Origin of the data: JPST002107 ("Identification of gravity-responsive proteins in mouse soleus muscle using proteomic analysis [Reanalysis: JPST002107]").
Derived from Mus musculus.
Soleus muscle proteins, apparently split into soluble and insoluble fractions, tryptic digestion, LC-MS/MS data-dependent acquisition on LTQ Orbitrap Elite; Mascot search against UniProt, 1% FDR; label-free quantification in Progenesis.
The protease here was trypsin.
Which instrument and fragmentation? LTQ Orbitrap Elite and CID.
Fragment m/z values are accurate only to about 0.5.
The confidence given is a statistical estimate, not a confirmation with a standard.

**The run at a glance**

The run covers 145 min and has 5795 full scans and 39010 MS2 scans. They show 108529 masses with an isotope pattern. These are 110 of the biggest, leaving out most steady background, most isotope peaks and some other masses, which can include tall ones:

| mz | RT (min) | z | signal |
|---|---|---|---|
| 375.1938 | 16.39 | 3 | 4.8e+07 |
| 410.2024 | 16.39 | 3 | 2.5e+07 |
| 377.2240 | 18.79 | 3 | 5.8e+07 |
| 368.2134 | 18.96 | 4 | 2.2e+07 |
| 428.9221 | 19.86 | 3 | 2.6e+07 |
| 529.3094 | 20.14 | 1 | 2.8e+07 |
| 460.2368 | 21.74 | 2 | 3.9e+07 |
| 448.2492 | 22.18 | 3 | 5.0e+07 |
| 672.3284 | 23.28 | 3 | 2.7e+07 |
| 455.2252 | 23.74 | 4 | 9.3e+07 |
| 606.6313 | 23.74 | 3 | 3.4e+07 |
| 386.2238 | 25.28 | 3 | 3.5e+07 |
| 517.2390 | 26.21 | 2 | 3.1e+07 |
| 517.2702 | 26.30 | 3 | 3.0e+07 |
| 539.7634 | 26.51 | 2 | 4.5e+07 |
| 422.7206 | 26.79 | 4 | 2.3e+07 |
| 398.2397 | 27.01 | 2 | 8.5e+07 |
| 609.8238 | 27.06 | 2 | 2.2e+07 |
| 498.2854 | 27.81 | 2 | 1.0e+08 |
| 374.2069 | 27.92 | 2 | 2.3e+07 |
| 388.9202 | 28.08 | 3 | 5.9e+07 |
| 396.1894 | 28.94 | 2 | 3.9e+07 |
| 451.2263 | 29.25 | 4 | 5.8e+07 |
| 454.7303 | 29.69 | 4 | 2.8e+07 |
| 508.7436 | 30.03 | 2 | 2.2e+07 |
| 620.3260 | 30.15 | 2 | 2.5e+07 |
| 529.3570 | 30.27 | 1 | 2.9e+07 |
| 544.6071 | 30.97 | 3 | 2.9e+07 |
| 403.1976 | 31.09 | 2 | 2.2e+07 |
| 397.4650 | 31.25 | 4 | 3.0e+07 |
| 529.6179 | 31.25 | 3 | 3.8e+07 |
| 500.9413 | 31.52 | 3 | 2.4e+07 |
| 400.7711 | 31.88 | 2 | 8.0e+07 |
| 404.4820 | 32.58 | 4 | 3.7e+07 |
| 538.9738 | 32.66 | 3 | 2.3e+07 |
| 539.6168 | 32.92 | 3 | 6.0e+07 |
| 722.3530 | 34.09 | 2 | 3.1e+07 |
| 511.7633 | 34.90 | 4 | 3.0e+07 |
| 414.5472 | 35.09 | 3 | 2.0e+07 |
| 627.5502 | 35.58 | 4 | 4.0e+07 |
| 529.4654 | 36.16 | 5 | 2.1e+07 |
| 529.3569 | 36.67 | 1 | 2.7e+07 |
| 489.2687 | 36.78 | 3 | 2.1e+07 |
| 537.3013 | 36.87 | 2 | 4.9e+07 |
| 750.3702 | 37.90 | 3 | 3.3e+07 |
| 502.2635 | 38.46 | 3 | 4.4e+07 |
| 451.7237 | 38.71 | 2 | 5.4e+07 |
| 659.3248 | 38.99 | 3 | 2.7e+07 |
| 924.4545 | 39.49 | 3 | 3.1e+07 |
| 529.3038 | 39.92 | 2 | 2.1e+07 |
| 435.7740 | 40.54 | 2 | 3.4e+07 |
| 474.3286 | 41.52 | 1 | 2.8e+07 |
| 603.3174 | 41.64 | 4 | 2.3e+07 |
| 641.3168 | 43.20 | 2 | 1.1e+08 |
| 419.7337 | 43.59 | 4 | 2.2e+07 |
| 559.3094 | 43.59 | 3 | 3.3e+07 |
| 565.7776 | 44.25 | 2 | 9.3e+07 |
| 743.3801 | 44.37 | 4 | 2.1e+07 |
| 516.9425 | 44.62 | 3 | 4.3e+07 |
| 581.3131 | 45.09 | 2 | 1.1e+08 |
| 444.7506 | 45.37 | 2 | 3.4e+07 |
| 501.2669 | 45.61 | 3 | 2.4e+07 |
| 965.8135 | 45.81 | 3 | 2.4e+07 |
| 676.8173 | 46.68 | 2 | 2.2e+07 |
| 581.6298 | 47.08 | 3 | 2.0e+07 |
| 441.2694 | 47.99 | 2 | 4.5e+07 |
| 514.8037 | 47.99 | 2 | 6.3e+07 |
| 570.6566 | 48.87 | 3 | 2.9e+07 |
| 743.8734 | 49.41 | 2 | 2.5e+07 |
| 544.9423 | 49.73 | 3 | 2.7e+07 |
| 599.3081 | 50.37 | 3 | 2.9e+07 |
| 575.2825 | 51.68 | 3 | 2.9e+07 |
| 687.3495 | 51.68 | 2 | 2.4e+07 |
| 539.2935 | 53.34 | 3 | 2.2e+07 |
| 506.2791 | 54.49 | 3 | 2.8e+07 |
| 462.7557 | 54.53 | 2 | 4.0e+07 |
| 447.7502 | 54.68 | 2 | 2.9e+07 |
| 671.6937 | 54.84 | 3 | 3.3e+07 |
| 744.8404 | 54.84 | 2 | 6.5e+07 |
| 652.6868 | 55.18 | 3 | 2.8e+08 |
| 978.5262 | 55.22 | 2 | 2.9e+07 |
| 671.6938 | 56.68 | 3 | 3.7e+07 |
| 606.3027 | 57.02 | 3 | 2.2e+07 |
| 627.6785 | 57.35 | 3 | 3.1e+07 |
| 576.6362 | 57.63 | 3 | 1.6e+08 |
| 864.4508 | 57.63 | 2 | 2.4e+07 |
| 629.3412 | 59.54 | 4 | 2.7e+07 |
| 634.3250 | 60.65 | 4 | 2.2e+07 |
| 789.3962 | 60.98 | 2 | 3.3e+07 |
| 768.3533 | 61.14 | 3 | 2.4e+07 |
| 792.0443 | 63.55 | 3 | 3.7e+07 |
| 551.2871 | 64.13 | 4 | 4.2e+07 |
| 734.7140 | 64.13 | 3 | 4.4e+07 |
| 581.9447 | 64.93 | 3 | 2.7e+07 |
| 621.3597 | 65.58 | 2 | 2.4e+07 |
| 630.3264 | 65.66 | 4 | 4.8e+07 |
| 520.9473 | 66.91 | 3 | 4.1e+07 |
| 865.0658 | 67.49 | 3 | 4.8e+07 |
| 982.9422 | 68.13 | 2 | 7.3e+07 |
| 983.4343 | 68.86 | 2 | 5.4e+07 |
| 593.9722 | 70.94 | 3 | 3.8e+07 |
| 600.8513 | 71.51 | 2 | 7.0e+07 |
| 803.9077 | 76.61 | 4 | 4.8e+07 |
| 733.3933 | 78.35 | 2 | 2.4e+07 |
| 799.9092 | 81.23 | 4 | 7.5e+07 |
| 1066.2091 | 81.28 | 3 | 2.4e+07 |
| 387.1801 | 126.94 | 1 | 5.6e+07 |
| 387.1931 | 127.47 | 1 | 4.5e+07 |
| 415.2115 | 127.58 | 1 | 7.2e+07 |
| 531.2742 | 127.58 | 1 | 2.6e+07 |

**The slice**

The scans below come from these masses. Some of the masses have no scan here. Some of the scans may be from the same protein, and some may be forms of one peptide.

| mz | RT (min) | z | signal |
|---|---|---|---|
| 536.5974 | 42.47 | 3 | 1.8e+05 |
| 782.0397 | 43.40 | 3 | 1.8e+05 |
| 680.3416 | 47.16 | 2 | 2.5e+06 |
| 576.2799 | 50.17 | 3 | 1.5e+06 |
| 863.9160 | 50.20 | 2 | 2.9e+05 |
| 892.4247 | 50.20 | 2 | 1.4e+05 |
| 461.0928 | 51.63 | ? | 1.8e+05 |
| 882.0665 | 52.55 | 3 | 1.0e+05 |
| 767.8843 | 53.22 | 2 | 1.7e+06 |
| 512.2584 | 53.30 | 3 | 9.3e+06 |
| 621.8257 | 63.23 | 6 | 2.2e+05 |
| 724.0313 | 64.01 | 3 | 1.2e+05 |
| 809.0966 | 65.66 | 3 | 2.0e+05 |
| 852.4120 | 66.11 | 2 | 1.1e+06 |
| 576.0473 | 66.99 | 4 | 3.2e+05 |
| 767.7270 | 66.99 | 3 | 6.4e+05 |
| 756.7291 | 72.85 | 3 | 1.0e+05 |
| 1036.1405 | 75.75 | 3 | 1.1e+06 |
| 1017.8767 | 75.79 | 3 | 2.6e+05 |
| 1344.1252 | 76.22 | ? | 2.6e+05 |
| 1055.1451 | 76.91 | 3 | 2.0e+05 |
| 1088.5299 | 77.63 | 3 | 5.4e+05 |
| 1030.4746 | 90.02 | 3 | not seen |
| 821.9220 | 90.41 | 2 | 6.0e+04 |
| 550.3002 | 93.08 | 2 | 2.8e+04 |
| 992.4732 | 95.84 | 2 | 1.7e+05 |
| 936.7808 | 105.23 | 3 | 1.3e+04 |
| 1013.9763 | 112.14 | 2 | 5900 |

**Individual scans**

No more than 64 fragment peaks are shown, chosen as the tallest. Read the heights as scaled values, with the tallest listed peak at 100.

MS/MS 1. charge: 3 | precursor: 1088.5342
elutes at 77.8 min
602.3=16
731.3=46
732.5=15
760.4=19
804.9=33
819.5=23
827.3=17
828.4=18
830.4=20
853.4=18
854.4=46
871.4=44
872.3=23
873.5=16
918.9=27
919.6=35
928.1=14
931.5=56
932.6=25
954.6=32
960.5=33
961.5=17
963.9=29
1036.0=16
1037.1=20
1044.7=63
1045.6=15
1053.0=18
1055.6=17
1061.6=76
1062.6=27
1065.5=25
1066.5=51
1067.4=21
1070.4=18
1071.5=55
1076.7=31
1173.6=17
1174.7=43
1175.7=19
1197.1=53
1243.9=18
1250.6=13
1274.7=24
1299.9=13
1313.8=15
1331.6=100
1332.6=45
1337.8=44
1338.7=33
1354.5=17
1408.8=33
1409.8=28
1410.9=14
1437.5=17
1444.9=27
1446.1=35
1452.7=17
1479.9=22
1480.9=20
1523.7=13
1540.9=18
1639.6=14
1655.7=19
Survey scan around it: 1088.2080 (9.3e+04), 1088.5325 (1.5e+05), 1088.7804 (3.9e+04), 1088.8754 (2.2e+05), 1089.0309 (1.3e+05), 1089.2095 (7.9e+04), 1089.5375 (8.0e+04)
Likeliest peptide: no confident match

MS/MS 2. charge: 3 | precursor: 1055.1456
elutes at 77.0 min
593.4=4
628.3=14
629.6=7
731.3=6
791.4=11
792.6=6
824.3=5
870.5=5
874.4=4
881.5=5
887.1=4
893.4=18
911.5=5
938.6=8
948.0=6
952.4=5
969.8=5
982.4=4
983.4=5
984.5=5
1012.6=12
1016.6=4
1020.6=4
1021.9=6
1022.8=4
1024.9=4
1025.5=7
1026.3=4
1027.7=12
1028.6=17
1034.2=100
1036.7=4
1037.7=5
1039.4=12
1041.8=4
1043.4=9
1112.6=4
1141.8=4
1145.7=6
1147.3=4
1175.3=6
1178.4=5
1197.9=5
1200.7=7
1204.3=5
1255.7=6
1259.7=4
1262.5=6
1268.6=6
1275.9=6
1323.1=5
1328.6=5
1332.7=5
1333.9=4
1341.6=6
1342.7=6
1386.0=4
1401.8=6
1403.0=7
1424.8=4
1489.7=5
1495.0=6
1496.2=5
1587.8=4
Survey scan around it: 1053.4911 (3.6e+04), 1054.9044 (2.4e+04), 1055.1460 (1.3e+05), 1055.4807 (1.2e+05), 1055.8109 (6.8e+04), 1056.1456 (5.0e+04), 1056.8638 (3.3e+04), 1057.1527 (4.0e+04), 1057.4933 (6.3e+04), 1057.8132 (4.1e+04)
Likeliest peptide: unidentified

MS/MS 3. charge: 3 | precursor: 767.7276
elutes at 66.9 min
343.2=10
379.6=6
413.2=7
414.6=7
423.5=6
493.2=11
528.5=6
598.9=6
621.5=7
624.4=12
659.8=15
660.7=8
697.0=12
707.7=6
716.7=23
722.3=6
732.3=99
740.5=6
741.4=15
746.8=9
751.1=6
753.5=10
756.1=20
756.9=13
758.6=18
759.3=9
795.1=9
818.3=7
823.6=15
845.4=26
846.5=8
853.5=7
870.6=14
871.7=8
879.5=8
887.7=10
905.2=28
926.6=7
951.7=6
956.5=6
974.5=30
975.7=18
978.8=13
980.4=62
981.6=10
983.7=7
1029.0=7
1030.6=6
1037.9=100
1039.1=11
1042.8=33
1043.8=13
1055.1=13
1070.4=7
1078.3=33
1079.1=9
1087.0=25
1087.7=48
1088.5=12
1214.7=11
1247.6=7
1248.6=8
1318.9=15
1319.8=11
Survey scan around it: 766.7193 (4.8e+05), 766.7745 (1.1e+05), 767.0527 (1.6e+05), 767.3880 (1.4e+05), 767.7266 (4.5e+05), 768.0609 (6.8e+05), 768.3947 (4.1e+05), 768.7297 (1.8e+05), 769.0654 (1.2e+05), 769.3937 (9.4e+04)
Likeliest peptide: KVDGQQTIIAC(cam)IESHQFQAK [99%]
Protein: F-actin-capping protein subunit alpha-2 (Capza2, P47754)
Peak identities: 343.2 (b3); 423.5 (y7++); 493.2 (y4); 528.5 (b5); 598.9 (b11-H2O++); 621.5 (y5); 624.4 (y10++); 659.8 (y11++); 716.7 (y12++); 741.4 (y6-NH3); 758.6 (y6); 823.6 (y14++); 845.4 (y7); 846.5 (y7 isotope); 853.5 (b8-NH3); 870.6 (b8); 871.7 (b8 isotope); 887.7 (y15++); 905.2 (b16++); 951.7 (y16++); 956.5 (y8-H2O); 974.5 (y8); 975.7 (y8 isotope); 978.8 (b17++); 980.4 (y17++); 983.7 (b9); 1037.9 (y18++); 1042.8 (b18++); 1078.3 (b19++); 1087.0 (y19++); 1087.7 (y9); 1214.7 (b11); 1247.6 (y10); 1318.9 (y11); 1319.8 (y11 isotope)

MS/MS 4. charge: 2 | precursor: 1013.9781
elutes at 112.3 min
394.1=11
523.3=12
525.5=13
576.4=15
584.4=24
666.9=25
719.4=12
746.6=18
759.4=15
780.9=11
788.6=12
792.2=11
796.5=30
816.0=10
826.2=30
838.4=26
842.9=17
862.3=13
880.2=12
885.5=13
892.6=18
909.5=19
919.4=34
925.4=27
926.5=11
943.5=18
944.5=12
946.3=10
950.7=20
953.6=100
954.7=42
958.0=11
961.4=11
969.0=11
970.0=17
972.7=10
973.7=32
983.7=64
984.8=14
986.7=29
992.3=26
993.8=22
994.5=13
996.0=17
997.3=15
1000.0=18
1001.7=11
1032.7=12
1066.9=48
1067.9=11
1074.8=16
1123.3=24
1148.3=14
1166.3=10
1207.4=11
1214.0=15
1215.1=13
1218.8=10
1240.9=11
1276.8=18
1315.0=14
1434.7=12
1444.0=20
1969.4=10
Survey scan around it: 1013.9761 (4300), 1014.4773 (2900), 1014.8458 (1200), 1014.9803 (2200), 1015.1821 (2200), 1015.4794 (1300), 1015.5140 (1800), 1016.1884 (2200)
Likeliest peptide: (carb)-MM(ox)DFETFLPMLQHISK [20%] or (carb)-M(ox)MDFETFLPMLQHISK [15%]
Protein: Myosin light chain 3 (Myl3, P09542), if the peptide is right
Peak identities under the best match: 584.4 (b4); 943.5 (b7-H2O); 944.5 (b7-H2O isotope); 953.6 (y8); 954.7 (y8 isotope); 961.4 (b7); 1066.9 (y9); 1067.9 (y9 isotope); 1074.8 (b8); 1214.0 (y10); 1215.1 (y10 isotope); 1315.0 (y11); 1444.0 (y12)

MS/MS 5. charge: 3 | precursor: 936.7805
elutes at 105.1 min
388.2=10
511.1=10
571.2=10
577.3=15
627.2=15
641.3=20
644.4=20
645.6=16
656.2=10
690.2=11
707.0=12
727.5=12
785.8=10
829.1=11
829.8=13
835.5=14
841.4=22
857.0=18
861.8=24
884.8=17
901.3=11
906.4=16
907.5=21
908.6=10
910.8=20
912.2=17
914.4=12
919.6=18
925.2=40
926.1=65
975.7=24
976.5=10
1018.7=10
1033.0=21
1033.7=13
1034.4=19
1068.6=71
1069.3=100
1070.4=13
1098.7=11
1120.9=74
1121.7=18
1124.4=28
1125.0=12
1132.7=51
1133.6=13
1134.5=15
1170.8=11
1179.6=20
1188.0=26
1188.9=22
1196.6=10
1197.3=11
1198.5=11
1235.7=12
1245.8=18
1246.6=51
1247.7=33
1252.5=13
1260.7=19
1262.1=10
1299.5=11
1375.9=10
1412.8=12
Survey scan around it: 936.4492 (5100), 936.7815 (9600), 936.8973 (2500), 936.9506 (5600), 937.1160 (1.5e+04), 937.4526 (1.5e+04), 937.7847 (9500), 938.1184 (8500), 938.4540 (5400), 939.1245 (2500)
Likeliest peptide: QC(cam)QQQADEVTEIMLNNFDKVLER [99%]
Protein: Vesicle-associated membrane protein 5 (Vamp5, Q9Z2P8)
Peak identities: 511.1 (y8++); 644.4 (y5); 656.2 (b5-NH3); 690.2 (y11++); 829.1 (b14-H2O++); 841.4 (b7-H2O); 861.8 (y14++); 906.4 (y7); 975.7 (y16++); 1033.0 (y17++); 1068.6 (y18++); 1132.7 (y19++); 1134.5 (y9); 1196.6 (b20++ or y20++); 1260.7 (y21++)

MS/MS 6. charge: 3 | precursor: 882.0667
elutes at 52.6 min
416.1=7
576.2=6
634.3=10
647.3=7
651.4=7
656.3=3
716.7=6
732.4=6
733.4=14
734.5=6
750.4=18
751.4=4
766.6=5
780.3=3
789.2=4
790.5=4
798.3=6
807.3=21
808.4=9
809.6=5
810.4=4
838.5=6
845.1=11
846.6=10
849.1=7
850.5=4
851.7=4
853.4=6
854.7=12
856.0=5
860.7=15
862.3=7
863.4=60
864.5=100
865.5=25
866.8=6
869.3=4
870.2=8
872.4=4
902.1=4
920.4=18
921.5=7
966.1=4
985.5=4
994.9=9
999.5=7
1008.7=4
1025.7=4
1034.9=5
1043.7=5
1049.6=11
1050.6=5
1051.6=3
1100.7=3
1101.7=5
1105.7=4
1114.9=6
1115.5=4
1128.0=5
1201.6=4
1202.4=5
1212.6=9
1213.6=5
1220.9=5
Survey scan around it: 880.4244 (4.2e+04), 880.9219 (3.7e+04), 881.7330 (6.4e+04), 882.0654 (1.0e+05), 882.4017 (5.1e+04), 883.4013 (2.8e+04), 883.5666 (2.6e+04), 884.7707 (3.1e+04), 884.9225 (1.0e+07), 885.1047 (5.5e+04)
Likeliest peptide: LKQGTQGPAGSSN(deam)GFYEIC(cam)AC(cam)PDGK as its M+1 isotope [90%]
Protein: Gamma-sarcoglycan (Sgcg, P82348)
Peak identities: 576.2 (y5); 634.3 (b14-H2O++ or b14-NH3++); 647.3 (y6); 807.3 (y7); 808.4 (y7 isotope); 863.4 (b9-H2O); 864.5 (b9-NH3); 865.5 (b9-NH3 isotope); 920.4 (y8); 966.1 (y18++); 1049.6 (y9); 1050.6 (y9 isotope); 1201.6 (y23++); 1212.6 (y10); 1213.6 (y10 isotope)

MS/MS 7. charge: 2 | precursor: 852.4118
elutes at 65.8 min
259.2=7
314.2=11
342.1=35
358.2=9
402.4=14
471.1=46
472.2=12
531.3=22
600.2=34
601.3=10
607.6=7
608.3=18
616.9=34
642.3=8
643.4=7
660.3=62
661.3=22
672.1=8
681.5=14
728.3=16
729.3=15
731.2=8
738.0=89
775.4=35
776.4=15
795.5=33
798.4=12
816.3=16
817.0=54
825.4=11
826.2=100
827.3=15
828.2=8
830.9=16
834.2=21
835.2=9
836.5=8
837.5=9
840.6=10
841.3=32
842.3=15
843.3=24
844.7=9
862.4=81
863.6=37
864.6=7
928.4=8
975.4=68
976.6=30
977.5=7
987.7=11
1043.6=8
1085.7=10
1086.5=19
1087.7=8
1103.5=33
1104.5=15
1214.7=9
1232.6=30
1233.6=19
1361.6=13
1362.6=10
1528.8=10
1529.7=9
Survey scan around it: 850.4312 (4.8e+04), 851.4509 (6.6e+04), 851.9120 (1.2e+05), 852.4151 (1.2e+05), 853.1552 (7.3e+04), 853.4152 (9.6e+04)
Likeliest peptide: (carb)-ADLEEQLSDEEKVR [80%]
Protein: F-actin-capping protein subunit alpha-2 (Capza2, P47754), if the peptide is right
Peak identities: 402.4 (y3); 472.2 (b4); 531.3 (y4); 616.9 (y10++); 642.3 (y5-H2O); 660.3 (y5); 661.3 (y5 isotope); 681.5 (y11++); 729.3 (b6); 738.0 (y12++); 775.4 (y6); 776.4 (y6 isotope); 795.5 (y13++); 825.4 (b7-NH3); 843.3 (p-H2O++); 862.4 (y7); 863.6 (y7 isotope); 975.4 (y8); 976.6 (y8 isotope); 1086.5 (y9-NH3); 1087.7 (y9-NH3 isotope); 1103.5 (y9); 1104.5 (y9 isotope); 1232.6 (y10); 1233.6 (y10 isotope); 1361.6 (y11); 1362.6 (y11 isotope)

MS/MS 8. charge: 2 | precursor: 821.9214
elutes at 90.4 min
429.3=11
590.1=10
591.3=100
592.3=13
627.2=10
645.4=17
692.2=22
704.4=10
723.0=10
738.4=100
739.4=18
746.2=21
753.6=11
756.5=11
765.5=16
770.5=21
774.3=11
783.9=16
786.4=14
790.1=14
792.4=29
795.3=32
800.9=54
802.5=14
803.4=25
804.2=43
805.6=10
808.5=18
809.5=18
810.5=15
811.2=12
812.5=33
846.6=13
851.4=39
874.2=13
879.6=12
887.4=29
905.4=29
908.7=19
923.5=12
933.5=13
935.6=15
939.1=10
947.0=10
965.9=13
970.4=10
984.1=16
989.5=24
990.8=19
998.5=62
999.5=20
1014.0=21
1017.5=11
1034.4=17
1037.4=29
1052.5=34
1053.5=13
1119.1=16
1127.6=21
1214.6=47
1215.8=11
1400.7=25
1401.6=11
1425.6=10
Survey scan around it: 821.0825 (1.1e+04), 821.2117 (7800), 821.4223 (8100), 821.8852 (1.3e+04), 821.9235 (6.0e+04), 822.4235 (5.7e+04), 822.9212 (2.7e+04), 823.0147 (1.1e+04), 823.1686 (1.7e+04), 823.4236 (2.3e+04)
Likeliest peptide: LEGESEFLFPLYAK [99%]
Protein: Gamma-sarcoglycan (Sgcg, P82348)
Peak identities: 591.3 (y5); 592.3 (y5 isotope); 627.2 (b6-H2O); 738.4 (y6); 739.4 (y6 isotope); 765.5 (y13++); 774.3 (b7-H2O); 792.4 (b7); 812.5 (p-H2O++); 851.4 (y7); 887.4 (b8-H2O); 905.4 (b8); 998.5 (y8); 999.5 (y8 isotope); 1034.4 (b9-H2O); 1052.5 (b9); 1053.5 (b9 isotope); 1127.6 (y9); 1214.6 (y10); 1215.8 (y10 isotope); 1400.7 (y12); 1401.6 (y12 isotope); 1425.6 (b12)

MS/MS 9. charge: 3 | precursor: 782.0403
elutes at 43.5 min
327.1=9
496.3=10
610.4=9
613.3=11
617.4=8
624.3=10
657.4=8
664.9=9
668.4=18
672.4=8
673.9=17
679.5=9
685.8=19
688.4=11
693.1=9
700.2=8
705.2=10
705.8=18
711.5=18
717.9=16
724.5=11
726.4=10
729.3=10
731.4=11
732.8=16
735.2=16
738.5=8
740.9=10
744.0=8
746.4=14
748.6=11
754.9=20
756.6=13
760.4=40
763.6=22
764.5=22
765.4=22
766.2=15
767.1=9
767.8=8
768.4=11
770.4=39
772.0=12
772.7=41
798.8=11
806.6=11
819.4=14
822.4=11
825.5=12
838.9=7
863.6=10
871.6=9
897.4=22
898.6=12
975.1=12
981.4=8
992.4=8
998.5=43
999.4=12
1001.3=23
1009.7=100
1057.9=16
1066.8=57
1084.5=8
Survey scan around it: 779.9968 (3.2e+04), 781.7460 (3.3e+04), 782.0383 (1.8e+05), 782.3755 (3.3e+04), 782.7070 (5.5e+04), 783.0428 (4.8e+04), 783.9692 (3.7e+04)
Likeliest peptide: VLNPSGAKTDTYVTDNGDGTYR [90%]
Protein: Filamin-C (Flnc, Q8VHX6)
Peak identities: 327.1 (b3); 496.3 (y4); 624.3 (b12++); 668.4 (y6); 673.9 (b13++); 724.5 (b14++); 838.9 (b16++); 897.4 (y8); 981.4 (y9-NH3); 998.5 (y9); 999.4 (y9 isotope); 1009.7 (y19++); 1066.8 (y20++); 1084.5 (b11)

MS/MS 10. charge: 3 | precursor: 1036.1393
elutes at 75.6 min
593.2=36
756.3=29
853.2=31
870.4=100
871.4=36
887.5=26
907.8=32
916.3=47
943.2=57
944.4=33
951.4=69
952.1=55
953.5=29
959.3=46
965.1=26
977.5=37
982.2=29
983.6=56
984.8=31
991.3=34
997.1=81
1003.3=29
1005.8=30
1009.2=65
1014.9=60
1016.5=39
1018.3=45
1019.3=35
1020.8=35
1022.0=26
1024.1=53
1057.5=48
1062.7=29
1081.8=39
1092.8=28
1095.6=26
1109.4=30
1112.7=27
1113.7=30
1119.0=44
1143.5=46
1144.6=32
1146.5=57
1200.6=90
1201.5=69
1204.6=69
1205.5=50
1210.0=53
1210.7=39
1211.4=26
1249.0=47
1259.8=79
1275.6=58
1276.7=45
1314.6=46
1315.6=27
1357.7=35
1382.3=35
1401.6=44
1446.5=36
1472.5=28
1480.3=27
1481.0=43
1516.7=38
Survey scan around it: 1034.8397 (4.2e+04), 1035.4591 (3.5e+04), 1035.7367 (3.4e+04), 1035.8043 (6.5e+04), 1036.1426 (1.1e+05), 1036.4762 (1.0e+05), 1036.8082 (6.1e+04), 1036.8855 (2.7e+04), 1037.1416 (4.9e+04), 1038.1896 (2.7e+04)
Likeliest peptide: LTEDEVEKLM(ox)AGQEDSNGC(cam)INYEAFVK as its M+1 isotope [80%]
Protein: Myosin light chain 3 (Myl3, P09542), if the peptide is right
Peak identities: 593.2 (y5); 756.3 (y6); 853.2 (b15++); 870.4 (y7); 871.4 (y7 isotope); 887.5 (y15++ or b16-H2O++); 944.4 (b8); 951.4 (y17++); 953.5 (b17++); 982.2 (b18++); 983.6 (y8); 1057.5 (b9); 1081.8 (y19++); 1119.0 (b20++); 1143.5 (y9); 1144.6 (y9 isotope); 1200.6 (y10); 1201.5 (y10 isotope); 1204.6 (b10); 1205.5 (b10 isotope); 1210.0 (y21++); 1259.8 (y22++); 1275.6 (b11); 1276.7 (b11 isotope); 1314.6 (y11); 1401.6 (y12); 1446.5 (y25++); 1480.3 (b26++); 1516.7 (y13)

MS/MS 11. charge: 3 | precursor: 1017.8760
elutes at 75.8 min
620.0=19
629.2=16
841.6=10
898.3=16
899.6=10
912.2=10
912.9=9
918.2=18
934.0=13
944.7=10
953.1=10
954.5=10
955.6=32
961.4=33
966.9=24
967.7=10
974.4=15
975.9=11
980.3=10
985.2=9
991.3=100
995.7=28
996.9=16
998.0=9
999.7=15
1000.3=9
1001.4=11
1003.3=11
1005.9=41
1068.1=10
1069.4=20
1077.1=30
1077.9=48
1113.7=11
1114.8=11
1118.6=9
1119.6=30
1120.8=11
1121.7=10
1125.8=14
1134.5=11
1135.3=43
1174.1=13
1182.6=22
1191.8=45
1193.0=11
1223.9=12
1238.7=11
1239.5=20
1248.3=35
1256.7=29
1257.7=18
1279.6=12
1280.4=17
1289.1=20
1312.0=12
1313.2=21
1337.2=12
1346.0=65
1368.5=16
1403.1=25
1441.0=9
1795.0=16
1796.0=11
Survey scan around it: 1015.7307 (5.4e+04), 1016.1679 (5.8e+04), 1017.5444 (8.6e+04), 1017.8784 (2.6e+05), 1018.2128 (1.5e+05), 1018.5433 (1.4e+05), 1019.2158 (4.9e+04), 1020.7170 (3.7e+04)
Likeliest peptide: unknown

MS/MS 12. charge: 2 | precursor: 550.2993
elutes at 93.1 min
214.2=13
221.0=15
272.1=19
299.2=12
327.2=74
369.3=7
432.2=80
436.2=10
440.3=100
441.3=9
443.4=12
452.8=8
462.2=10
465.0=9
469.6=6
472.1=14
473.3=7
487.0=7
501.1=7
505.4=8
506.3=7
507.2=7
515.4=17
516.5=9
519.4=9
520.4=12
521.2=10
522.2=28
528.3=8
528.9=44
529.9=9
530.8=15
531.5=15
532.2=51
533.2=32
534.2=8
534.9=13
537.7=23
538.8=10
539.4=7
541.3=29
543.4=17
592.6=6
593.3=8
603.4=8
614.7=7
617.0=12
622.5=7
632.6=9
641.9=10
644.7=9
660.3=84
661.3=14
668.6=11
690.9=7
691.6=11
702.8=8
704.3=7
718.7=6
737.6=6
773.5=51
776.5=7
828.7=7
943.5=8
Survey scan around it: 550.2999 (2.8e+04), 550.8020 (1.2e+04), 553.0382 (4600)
Likeliest peptide: (carb)-LGLLLDC(cam)PR [90%]
Protein: Kelch-like protein 41 (Klhl41, A2AUC9)
Peak identities: 214.2 (b2); 272.1 (y2); 299.2 (a3); 327.2 (b3); 432.2 (y3); 440.3 (b4); 441.3 (b4 isotope); 541.3 (p-H2O++); 660.3 (y5); 661.3 (y5 isotope); 773.5 (y6); 943.5 (y8)

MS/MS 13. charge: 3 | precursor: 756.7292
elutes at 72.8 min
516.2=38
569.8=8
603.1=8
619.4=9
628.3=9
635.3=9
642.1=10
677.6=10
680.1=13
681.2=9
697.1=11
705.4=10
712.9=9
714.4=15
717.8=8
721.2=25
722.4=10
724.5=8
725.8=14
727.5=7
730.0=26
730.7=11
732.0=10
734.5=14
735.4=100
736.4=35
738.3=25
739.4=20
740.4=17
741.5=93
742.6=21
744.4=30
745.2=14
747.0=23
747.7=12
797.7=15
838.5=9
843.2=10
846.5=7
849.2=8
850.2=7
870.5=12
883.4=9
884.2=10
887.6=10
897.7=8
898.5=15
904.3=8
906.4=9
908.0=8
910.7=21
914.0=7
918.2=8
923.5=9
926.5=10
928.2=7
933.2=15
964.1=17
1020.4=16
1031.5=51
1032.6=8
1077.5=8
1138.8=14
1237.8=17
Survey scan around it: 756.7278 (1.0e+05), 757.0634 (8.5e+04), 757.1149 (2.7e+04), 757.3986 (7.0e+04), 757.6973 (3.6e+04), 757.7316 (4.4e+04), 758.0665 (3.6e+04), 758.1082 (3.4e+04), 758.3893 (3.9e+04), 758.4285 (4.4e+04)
Likeliest peptide: LVGQGATAVLLDVPDSEGEAQAK [90%]
Protein: 3-hydroxyacyl-CoA dehydrogenase type-2 (Hsd17b10, A2AFQ2)
Peak identities: 516.2 (y10++); 569.8 (b12++); 680.1 (y13++); 714.4 (y7-H2O); 725.8 (b15++); 727.5 (y14-H2O++); 797.7 (b9); 910.7 (b10); 926.5 (b19++); 1031.5 (y10); 1032.6 (y10 isotope); 1138.8 (b12); 1237.8 (b13)

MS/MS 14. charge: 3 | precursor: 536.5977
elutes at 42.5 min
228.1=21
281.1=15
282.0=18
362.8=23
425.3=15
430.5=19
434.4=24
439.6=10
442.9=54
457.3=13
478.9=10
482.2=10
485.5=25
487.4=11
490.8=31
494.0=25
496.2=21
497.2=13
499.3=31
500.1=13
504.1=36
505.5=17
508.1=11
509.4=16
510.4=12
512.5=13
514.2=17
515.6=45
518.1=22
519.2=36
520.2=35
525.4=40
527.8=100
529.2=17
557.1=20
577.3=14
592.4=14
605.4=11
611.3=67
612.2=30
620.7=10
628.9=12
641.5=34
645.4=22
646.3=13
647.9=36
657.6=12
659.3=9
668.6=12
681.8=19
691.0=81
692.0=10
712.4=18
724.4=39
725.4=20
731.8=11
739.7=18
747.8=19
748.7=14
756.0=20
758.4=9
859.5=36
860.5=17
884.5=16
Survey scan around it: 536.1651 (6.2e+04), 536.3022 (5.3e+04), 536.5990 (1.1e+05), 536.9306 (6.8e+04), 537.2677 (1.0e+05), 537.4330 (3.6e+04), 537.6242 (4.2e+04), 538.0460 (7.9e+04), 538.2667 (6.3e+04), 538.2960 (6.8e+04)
Likeliest peptide: LNVKNEE(cam)LDAMM(ox)K [25%] or LNVK(cam)NEELDAM(ox)MK [20%] or LNVKNEE(cam)LDAM(ox)MK [15%] or LNVKNE(cam)ELDAM(ox)MK [10%]
Protein: Myosin regulatory light chain 11 (Myl11, P97457), if the peptide is right
Peak identities under the best match: 228.1 (b2); 362.8 (y6++); 425.3 (y3); 442.9 (b7++); 496.2 (y4); 499.3 (b8++ or y12+++); 557.1 (b9++); 577.3 (y9++); 592.4 (b10++); 611.3 (y5); 612.2 (y5 isotope); 641.5 (y10++); 691.0 (y11++); 724.4 (y6); 725.4 (y6 isotope); 747.8 (y12++); 884.5 (b7)

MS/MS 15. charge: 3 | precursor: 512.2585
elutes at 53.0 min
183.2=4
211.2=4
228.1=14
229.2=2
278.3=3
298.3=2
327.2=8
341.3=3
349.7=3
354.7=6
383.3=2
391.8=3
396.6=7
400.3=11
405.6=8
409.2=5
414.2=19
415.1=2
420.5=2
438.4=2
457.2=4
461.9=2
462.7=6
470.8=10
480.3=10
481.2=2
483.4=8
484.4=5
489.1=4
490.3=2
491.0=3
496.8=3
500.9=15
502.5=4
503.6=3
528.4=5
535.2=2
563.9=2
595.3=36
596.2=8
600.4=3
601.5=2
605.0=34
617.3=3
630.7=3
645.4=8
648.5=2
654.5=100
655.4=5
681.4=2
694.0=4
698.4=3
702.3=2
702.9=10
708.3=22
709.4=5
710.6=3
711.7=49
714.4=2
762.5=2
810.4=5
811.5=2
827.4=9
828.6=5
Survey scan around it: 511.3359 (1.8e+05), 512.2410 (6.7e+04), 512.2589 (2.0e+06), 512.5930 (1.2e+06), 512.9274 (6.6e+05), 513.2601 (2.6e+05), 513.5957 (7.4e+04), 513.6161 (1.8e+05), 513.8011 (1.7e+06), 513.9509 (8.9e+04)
Likeliest peptide: LNVKNEELDAMMK [99%]
Protein: Myosin regulatory light chain 11 (Myl11, P97457)
Peak identities: 228.1 (b2); 327.2 (b3); 349.7 (b6++); 354.7 (y6++); 409.2 (y3); 414.2 (b7++); 470.8 (b8++); 480.3 (y4); 481.2 (y4 isotope); 528.4 (b9++); 563.9 (b10++); 595.3 (y5); 596.2 (y5 isotope); 605.0 (y10++); 645.4 (y11-H2O++); 654.5 (y11++); 698.4 (b6); 708.3 (y6); 709.4 (y6 isotope); 711.7 (y12++); 827.4 (b7)

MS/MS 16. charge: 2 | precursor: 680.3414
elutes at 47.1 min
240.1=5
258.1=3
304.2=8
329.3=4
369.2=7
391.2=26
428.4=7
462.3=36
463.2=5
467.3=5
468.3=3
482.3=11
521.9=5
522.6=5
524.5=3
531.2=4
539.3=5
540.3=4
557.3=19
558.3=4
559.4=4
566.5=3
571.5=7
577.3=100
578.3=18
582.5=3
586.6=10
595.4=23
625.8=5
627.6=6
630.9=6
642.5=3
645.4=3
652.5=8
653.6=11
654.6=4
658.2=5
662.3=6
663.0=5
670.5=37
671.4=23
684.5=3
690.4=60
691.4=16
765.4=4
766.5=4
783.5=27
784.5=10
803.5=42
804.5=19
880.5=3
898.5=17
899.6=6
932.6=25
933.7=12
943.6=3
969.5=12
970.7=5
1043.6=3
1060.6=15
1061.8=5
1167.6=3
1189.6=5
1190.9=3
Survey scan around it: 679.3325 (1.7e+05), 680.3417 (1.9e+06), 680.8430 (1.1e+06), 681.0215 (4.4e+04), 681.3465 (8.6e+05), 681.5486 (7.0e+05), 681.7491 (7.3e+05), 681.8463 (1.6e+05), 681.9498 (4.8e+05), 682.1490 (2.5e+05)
Likeliest peptide: VAEQELLDASER [99%]
Protein: Myosin-4 (Myh4, Q5SX39)
Peak identities: 304.2 (y2); 391.2 (y3); 462.3 (y4); 463.2 (y4 isotope); 539.3 (b5-H2O); 557.3 (b5); 558.3 (b5 isotope); 577.3 (y5); 578.3 (y5 isotope); 595.4 (y10++); 630.9 (y11++); 652.5 (b6-H2O); 670.5 (b6); 690.4 (y6); 691.4 (y6 isotope); 765.4 (b7-H2O); 766.5 (b7-NH3); 783.5 (b7); 784.5 (b7 isotope); 803.5 (y7); 804.5 (y7 isotope); 880.5 (b8-H2O); 898.5 (b8); 899.6 (b8 isotope); 932.6 (y8); 933.7 (y8 isotope); 969.5 (b9); 1043.6 (y9-NH3); 1060.6 (y9); 1061.8 (y9 isotope); 1167.6 (b11-H2O); 1189.6 (y10)

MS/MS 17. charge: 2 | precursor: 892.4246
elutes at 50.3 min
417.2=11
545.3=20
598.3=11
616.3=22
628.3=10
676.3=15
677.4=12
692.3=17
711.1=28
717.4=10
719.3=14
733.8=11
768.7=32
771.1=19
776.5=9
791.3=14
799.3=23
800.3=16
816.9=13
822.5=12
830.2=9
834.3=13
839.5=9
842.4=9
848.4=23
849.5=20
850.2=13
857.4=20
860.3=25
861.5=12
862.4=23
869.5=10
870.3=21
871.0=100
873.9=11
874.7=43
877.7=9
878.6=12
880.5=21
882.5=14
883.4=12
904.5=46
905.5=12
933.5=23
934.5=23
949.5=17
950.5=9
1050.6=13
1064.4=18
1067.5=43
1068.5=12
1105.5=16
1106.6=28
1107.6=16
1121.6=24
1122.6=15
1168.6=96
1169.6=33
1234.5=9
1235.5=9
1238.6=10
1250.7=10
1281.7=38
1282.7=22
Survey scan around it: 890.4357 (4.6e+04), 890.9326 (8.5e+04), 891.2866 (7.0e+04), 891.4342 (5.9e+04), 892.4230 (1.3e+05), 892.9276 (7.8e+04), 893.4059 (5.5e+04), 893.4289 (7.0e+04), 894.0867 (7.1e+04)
Likeliest peptide: GEMK(cam)ITYGQC(cam)GDVLR [70%]
Protein: Myosin light chain 3 (Myl3, P09542) (or a close relative), if the peptide is right
Peak identities: 598.3 (b5-H2O); 616.3 (b5); 717.4 (b6); 719.3 (y6); 862.4 (b7-H2O); 880.5 (b7); 904.5 (y8); 905.5 (y8 isotope); 1067.5 (y9); 1068.5 (y9 isotope); 1168.6 (y10); 1169.6 (y10 isotope); 1281.7 (y11)

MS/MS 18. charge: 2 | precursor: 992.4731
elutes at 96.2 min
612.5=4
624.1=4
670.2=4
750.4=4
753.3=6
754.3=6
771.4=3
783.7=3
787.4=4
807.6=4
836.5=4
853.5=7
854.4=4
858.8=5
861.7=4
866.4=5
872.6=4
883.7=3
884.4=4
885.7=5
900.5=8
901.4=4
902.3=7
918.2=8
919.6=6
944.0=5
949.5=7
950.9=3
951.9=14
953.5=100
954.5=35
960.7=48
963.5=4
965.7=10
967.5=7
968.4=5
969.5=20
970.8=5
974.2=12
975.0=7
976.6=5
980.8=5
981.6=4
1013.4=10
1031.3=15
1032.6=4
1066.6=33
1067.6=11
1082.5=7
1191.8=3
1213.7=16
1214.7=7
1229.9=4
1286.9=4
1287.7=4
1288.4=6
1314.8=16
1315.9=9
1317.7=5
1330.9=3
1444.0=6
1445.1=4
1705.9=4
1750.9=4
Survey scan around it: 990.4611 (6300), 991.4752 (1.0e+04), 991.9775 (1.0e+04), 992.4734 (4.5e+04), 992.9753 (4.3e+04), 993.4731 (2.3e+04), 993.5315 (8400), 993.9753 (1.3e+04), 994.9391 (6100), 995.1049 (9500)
Likeliest peptide: MM(ox)DFETFLPMLQHISK [65%] or M(ox)MDFETFLPMLQHISK [35%]
Protein: Myosin light chain 3 (Myl3, P09542)
Peak identities under the best match: 612.5 (y5); 670.2 (b5); 753.3 (b6-H2O); 771.4 (b6); 853.5 (y14++); 900.5 (b7-H2O); 901.4 (b7-H2O isotope); 953.5 (y8); 954.5 (y8 isotope); 1013.4 (b8-H2O); 1031.3 (b8); 1066.6 (y9); 1067.6 (y9 isotope); 1213.7 (y10); 1214.7 (y10 isotope); 1314.8 (y11); 1315.9 (y11 isotope); 1444.0 (y12); 1445.1 (y12 isotope); 1705.9 (y14); 1750.9 (b14)

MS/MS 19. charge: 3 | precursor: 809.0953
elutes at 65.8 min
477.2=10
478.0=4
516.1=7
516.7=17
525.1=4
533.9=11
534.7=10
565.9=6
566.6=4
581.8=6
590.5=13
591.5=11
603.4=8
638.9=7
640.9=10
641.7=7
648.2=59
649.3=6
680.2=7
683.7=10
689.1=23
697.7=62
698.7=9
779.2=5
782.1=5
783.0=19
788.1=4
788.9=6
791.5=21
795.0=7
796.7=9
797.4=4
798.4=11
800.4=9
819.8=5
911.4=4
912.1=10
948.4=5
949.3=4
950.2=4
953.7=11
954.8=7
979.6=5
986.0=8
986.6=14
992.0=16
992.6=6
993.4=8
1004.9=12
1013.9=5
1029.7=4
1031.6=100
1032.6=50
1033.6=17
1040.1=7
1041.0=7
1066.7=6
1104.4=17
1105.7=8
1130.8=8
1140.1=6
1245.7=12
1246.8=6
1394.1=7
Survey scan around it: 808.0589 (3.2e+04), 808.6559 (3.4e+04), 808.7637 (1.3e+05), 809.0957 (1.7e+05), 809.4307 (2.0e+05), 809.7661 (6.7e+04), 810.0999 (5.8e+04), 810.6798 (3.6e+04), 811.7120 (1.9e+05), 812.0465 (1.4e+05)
Likeliest peptide: RLVGQGATAVLLDVPDSEGEAQAK as its M+1 isotope [90%]
Protein: 3-hydroxyacyl-CoA dehydrogenase type-2 (Hsd17b10, A2AFQ2)
Peak identities: 533.9 (b11++); 565.9 (y11++); 590.5 (b12++); 603.4 (y6); 648.2 (b13++); 680.2 (y13++); 697.7 (b14++); 953.7 (b10); 954.8 (b10 isotope); 1004.9 (b20++); 1031.6 (y10); 1032.6 (y10 isotope); 1040.1 (b21++); 1066.7 (b11); 1104.4 (b22++); 1245.7 (y12); 1246.8 (y12 isotope); 1394.1 (b14)

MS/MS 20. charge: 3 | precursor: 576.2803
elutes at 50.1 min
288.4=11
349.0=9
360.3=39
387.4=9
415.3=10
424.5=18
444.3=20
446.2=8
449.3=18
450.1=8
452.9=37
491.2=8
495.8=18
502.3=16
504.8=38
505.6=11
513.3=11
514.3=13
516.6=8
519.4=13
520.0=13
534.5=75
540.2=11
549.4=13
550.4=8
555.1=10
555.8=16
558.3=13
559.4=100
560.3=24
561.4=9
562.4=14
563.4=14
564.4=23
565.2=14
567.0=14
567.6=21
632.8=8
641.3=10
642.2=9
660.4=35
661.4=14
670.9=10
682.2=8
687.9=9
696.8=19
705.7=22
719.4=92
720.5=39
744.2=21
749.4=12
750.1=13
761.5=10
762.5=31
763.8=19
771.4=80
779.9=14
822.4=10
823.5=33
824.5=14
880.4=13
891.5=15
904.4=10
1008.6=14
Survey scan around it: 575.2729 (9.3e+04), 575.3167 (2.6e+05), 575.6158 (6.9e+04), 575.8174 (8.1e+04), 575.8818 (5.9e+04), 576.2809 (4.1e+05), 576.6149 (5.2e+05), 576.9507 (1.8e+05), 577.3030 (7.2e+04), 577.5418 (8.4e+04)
Likeliest peptide: GEMKITYGQC(cam)GDVLR [99%]
Protein: Myosin light chain 3 (Myl3, P09542) (or a close relative)
Peak identities: 288.4 (y2); 360.3 (y6++); 387.4 (y3); 424.5 (y7++); 446.2 (b4); 452.9 (y8++); 502.3 (y4); 504.8 (b9++); 534.5 (y9++); 559.4 (y5 or b5); 641.3 (y11++); 660.4 (b6); 661.4 (b6 isotope); 670.9 (b12++); 705.7 (y12++); 719.4 (y6); 823.5 (b7); 824.5 (b7 isotope); 880.4 (b8); 904.4 (y8); 1008.6 (b9)

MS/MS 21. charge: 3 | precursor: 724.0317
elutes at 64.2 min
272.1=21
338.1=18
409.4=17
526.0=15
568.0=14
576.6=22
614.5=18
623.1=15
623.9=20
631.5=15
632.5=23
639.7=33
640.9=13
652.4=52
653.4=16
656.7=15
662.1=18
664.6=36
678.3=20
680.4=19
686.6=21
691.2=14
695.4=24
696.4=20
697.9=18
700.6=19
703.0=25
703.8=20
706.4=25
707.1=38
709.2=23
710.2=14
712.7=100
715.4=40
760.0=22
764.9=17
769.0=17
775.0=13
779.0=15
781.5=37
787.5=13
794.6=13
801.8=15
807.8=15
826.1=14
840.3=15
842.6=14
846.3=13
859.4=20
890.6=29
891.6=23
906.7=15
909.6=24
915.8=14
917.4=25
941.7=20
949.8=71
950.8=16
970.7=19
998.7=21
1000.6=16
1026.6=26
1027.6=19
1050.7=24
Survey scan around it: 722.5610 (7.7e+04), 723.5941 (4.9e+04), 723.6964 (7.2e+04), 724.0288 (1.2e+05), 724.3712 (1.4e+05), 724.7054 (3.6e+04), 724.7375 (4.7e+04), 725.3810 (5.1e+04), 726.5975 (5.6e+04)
Likeliest peptide: AVGLISHVLEQNQEGDAAYR [90%]
Protein: Methylglutaconyl-CoA hydratase, mitochondrial (Auh, Q9JLZ3)
Peak identities: 338.1 (y2); 409.4 (y3); 576.6 (y10++); 631.5 (b12++); 652.4 (y6); 653.4 (y6 isotope); 695.4 (b13++); 760.0 (b14++); 781.5 (y7); 846.3 (b16++); 890.6 (b9); 909.6 (y8); 915.8 (y16++); 998.7 (b19++); 1000.6 (y18++)

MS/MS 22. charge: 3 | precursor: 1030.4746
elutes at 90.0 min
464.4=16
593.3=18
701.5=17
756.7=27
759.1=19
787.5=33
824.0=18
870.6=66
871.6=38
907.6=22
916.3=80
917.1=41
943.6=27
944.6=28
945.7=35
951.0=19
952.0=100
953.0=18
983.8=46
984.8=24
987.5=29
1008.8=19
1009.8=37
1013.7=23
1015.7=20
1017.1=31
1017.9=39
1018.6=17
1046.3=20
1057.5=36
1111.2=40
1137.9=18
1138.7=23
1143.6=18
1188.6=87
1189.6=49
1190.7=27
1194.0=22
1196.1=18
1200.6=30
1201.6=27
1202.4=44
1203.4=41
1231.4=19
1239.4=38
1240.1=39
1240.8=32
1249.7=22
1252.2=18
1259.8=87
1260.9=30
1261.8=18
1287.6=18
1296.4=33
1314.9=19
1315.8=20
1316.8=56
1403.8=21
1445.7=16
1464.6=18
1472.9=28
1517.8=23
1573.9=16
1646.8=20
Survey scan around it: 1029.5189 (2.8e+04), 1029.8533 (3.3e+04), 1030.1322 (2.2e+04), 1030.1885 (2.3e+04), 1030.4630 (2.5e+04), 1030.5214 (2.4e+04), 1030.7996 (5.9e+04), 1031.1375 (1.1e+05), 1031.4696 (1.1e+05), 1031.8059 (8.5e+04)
Likeliest peptide: LTEDEVEKLMAGQEDSNGC(cam)INYEAFVK [98%]
Protein: Myosin light chain 3 (Myl3, P09542)
Peak identities: 464.4 (y4); 593.3 (y5); 701.5 (y12++); 756.7 (y6); 759.1 (y13++ or y20+++); 787.5 (b14++); 870.6 (y7); 871.6 (y7 isotope); 916.3 (y16++ or y24+++); 944.6 (b8); 945.7 (b17++); 983.8 (y8); 984.8 (y8 isotope); 1017.1 (y18++); 1057.5 (b9); 1137.9 (y20++); 1143.6 (y9); 1188.6 (b10); 1189.6 (b10 isotope); 1200.6 (y10); 1201.6 (y10 isotope); 1202.4 (y21++); 1259.8 (b11); 1260.9 (b11 isotope); 1314.9 (y11); 1573.9 (b14)

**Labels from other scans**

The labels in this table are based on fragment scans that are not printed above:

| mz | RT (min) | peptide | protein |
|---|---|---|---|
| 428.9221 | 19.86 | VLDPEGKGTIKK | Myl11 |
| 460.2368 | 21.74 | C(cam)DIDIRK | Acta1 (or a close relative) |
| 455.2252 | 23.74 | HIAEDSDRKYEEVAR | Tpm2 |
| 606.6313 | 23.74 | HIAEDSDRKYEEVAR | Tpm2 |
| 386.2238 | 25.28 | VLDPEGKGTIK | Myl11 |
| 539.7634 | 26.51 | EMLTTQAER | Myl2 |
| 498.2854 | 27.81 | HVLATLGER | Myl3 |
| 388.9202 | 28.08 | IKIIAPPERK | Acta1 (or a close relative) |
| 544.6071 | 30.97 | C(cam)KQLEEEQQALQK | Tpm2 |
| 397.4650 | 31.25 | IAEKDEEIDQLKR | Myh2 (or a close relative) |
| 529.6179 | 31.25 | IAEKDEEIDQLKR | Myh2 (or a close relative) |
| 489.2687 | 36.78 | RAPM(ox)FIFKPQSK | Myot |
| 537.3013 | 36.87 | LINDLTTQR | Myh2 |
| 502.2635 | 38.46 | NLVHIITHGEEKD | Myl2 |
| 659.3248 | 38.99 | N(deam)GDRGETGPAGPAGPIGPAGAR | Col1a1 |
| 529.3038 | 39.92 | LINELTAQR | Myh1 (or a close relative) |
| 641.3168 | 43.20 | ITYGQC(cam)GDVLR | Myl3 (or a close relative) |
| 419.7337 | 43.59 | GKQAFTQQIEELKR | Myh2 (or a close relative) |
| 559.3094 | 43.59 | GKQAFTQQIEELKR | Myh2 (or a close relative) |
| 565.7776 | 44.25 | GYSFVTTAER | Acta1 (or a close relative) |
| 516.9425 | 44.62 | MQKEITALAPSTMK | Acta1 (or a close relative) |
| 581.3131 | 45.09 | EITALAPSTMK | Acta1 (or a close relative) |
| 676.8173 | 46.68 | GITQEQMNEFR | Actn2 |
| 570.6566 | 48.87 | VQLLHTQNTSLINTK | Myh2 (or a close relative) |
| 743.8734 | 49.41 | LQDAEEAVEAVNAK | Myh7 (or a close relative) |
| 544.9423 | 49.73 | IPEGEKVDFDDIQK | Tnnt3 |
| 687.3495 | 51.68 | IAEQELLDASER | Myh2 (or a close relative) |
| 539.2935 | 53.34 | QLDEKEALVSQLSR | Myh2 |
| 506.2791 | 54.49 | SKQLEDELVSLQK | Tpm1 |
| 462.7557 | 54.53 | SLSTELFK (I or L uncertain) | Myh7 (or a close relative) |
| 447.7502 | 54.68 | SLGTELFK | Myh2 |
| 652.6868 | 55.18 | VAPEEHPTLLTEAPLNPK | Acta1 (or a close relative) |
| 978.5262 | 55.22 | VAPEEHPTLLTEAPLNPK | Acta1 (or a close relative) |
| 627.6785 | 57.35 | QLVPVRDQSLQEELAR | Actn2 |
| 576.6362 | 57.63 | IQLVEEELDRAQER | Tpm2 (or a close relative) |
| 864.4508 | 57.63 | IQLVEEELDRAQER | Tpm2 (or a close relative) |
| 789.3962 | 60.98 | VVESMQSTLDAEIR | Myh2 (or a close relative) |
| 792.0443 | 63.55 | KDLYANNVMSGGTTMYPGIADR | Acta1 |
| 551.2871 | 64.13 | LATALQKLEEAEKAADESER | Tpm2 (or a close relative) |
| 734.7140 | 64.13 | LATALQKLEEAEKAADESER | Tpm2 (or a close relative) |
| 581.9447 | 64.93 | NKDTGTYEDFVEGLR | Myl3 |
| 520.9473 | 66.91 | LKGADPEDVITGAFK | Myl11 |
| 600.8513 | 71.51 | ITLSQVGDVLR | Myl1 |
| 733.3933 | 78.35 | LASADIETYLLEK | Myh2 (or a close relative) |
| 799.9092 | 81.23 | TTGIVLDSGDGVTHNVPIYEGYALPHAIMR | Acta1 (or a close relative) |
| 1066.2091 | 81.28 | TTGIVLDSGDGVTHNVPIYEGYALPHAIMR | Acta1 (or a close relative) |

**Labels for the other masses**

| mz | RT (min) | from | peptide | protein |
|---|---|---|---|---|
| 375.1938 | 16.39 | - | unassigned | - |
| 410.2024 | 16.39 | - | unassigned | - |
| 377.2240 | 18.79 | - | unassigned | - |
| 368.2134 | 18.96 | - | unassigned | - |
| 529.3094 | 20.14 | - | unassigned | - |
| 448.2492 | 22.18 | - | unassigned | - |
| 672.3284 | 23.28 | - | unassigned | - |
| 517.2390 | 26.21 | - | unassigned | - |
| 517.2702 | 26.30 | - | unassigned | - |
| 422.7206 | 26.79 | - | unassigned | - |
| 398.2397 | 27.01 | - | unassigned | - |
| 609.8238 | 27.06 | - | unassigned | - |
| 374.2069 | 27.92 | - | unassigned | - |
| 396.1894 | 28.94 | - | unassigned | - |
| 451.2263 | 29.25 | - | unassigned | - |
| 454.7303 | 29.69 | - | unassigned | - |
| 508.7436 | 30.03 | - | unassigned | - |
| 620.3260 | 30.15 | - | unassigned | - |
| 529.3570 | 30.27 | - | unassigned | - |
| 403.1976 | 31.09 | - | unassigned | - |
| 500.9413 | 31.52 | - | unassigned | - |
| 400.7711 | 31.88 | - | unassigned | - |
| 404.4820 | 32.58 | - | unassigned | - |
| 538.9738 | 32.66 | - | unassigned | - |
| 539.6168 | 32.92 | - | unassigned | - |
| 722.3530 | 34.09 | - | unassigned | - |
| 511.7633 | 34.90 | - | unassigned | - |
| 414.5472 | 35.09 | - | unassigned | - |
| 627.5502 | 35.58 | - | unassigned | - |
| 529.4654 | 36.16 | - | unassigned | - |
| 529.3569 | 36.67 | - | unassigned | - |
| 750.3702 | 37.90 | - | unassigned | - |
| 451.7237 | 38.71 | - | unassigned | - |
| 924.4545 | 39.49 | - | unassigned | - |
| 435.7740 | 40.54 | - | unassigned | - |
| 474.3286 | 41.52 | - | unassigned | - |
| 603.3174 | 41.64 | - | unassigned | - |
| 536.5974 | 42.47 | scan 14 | LNVKNEE(cam)LDAMM(ox)K (only a guess) | Myl11, if the peptide is right |
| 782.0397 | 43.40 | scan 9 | VLNPSGAKTDTYVTDNGDGTYR | Flnc |
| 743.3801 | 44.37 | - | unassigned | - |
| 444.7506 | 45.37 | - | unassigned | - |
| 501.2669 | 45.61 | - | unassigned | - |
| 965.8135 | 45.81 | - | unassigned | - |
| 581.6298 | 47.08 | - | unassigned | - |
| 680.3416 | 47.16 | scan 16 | VAEQELLDASER | Myh4 |
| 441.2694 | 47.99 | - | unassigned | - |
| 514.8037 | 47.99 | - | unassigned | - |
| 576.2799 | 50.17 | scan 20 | GEMKITYGQC(cam)GDVLR | Myl3 (or a close relative) |
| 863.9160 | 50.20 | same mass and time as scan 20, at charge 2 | GEMKITYGQC(cam)GDVLR | Myl3 (or a close relative) |
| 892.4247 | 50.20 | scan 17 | GEMK(cam)ITYGQC(cam)GDVLR (uncertain) | Myl3 (or a close relative), if the peptide is right |
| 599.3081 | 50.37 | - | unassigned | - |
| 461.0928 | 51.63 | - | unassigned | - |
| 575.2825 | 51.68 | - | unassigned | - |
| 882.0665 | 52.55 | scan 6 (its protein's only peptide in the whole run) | LKQGTQGPAGSSN(deam)GFYEIC(cam)AC(cam)PDGK as its M+1 isotope | Sgcg (rests on one peptide) |
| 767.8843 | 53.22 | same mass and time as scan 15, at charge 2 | LNVKNEELDAMMK | Myl11 |
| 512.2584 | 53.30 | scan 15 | LNVKNEELDAMMK | Myl11 |
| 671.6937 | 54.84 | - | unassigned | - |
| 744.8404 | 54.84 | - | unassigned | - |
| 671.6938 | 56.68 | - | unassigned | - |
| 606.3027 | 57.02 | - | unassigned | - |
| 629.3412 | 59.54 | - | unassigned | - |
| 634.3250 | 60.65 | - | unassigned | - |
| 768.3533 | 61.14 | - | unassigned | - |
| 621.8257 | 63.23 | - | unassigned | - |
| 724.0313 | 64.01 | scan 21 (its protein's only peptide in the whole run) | AVGLISHVLEQNQEGDAAYR | Auh (rests on one peptide) |
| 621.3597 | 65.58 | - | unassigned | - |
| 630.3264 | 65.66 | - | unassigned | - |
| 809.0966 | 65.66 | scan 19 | RLVGQGATAVLLDVPDSEGEAQAK as its M+1 isotope | Hsd17b10 |
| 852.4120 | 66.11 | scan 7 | (carb)-ADLEEQLSDEEKVR (uncertain) | Capza2, if the peptide is right |
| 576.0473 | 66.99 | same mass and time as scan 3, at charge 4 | KVDGQQTIIAC(cam)IESHQFQAK | Capza2 |
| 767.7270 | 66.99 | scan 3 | KVDGQQTIIAC(cam)IESHQFQAK | Capza2 |
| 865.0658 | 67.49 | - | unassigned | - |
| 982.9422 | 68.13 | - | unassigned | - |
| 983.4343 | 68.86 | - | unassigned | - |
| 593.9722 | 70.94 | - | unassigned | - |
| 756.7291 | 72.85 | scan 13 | LVGQGATAVLLDVPDSEGEAQAK | Hsd17b10 |
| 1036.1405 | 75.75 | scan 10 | LTEDEVEKLM(ox)AGQEDSNGC(cam)INYEAFVK as its M+1 isotope (uncertain) | Myl3, if the peptide is right |
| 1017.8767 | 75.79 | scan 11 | unassigned | - |
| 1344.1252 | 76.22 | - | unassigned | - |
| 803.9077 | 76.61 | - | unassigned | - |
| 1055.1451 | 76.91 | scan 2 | unassigned | - |
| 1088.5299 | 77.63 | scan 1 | unassigned | - |
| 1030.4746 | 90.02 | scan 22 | LTEDEVEKLMAGQEDSNGC(cam)INYEAFVK | Myl3 |
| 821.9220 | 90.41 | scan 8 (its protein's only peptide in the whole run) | LEGESEFLFPLYAK | Sgcg (rests on one peptide) |
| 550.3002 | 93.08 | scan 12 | (carb)-LGLLLDC(cam)PR | Klhl41 |
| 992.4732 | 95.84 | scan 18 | MM(ox)DFETFLPMLQHISK (site uncertain) | Myl3 |
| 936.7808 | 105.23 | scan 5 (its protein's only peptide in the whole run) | QC(cam)QQQADEVTEIMLNNFDKVLER | Vamp5 (rests on one peptide) |
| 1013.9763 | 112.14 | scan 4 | (carb)-MM(ox)DFETFLPMLQHISK (only a guess) | Myl3, if the peptide is right |
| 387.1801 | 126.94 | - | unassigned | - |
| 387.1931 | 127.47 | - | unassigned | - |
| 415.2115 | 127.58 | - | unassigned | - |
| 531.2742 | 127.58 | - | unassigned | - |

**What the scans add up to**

- Scans 6 and 8: 2 peptides of Gamma-sarcoglycan (Sgcg, P82348). These scans cover residues 80-93 and 247-271 of its 291 residues.
- Scans 13 and 19: 2 peptides of 3-hydroxyacyl-CoA dehydrogenase type-2 (Hsd17b10, A2AFQ2). These scans cover residues 29-52 of its 271 residues.
- Scans 18, 20 and 22: 3 peptides of Myosin light chain 3 (Myl3, P09542). These scans cover residues 76-90, 117-132 and 173-199 of its 204 residues. 1 of the peptides could also come from a close relative. Scans 4, 10 and 17 may belong here too.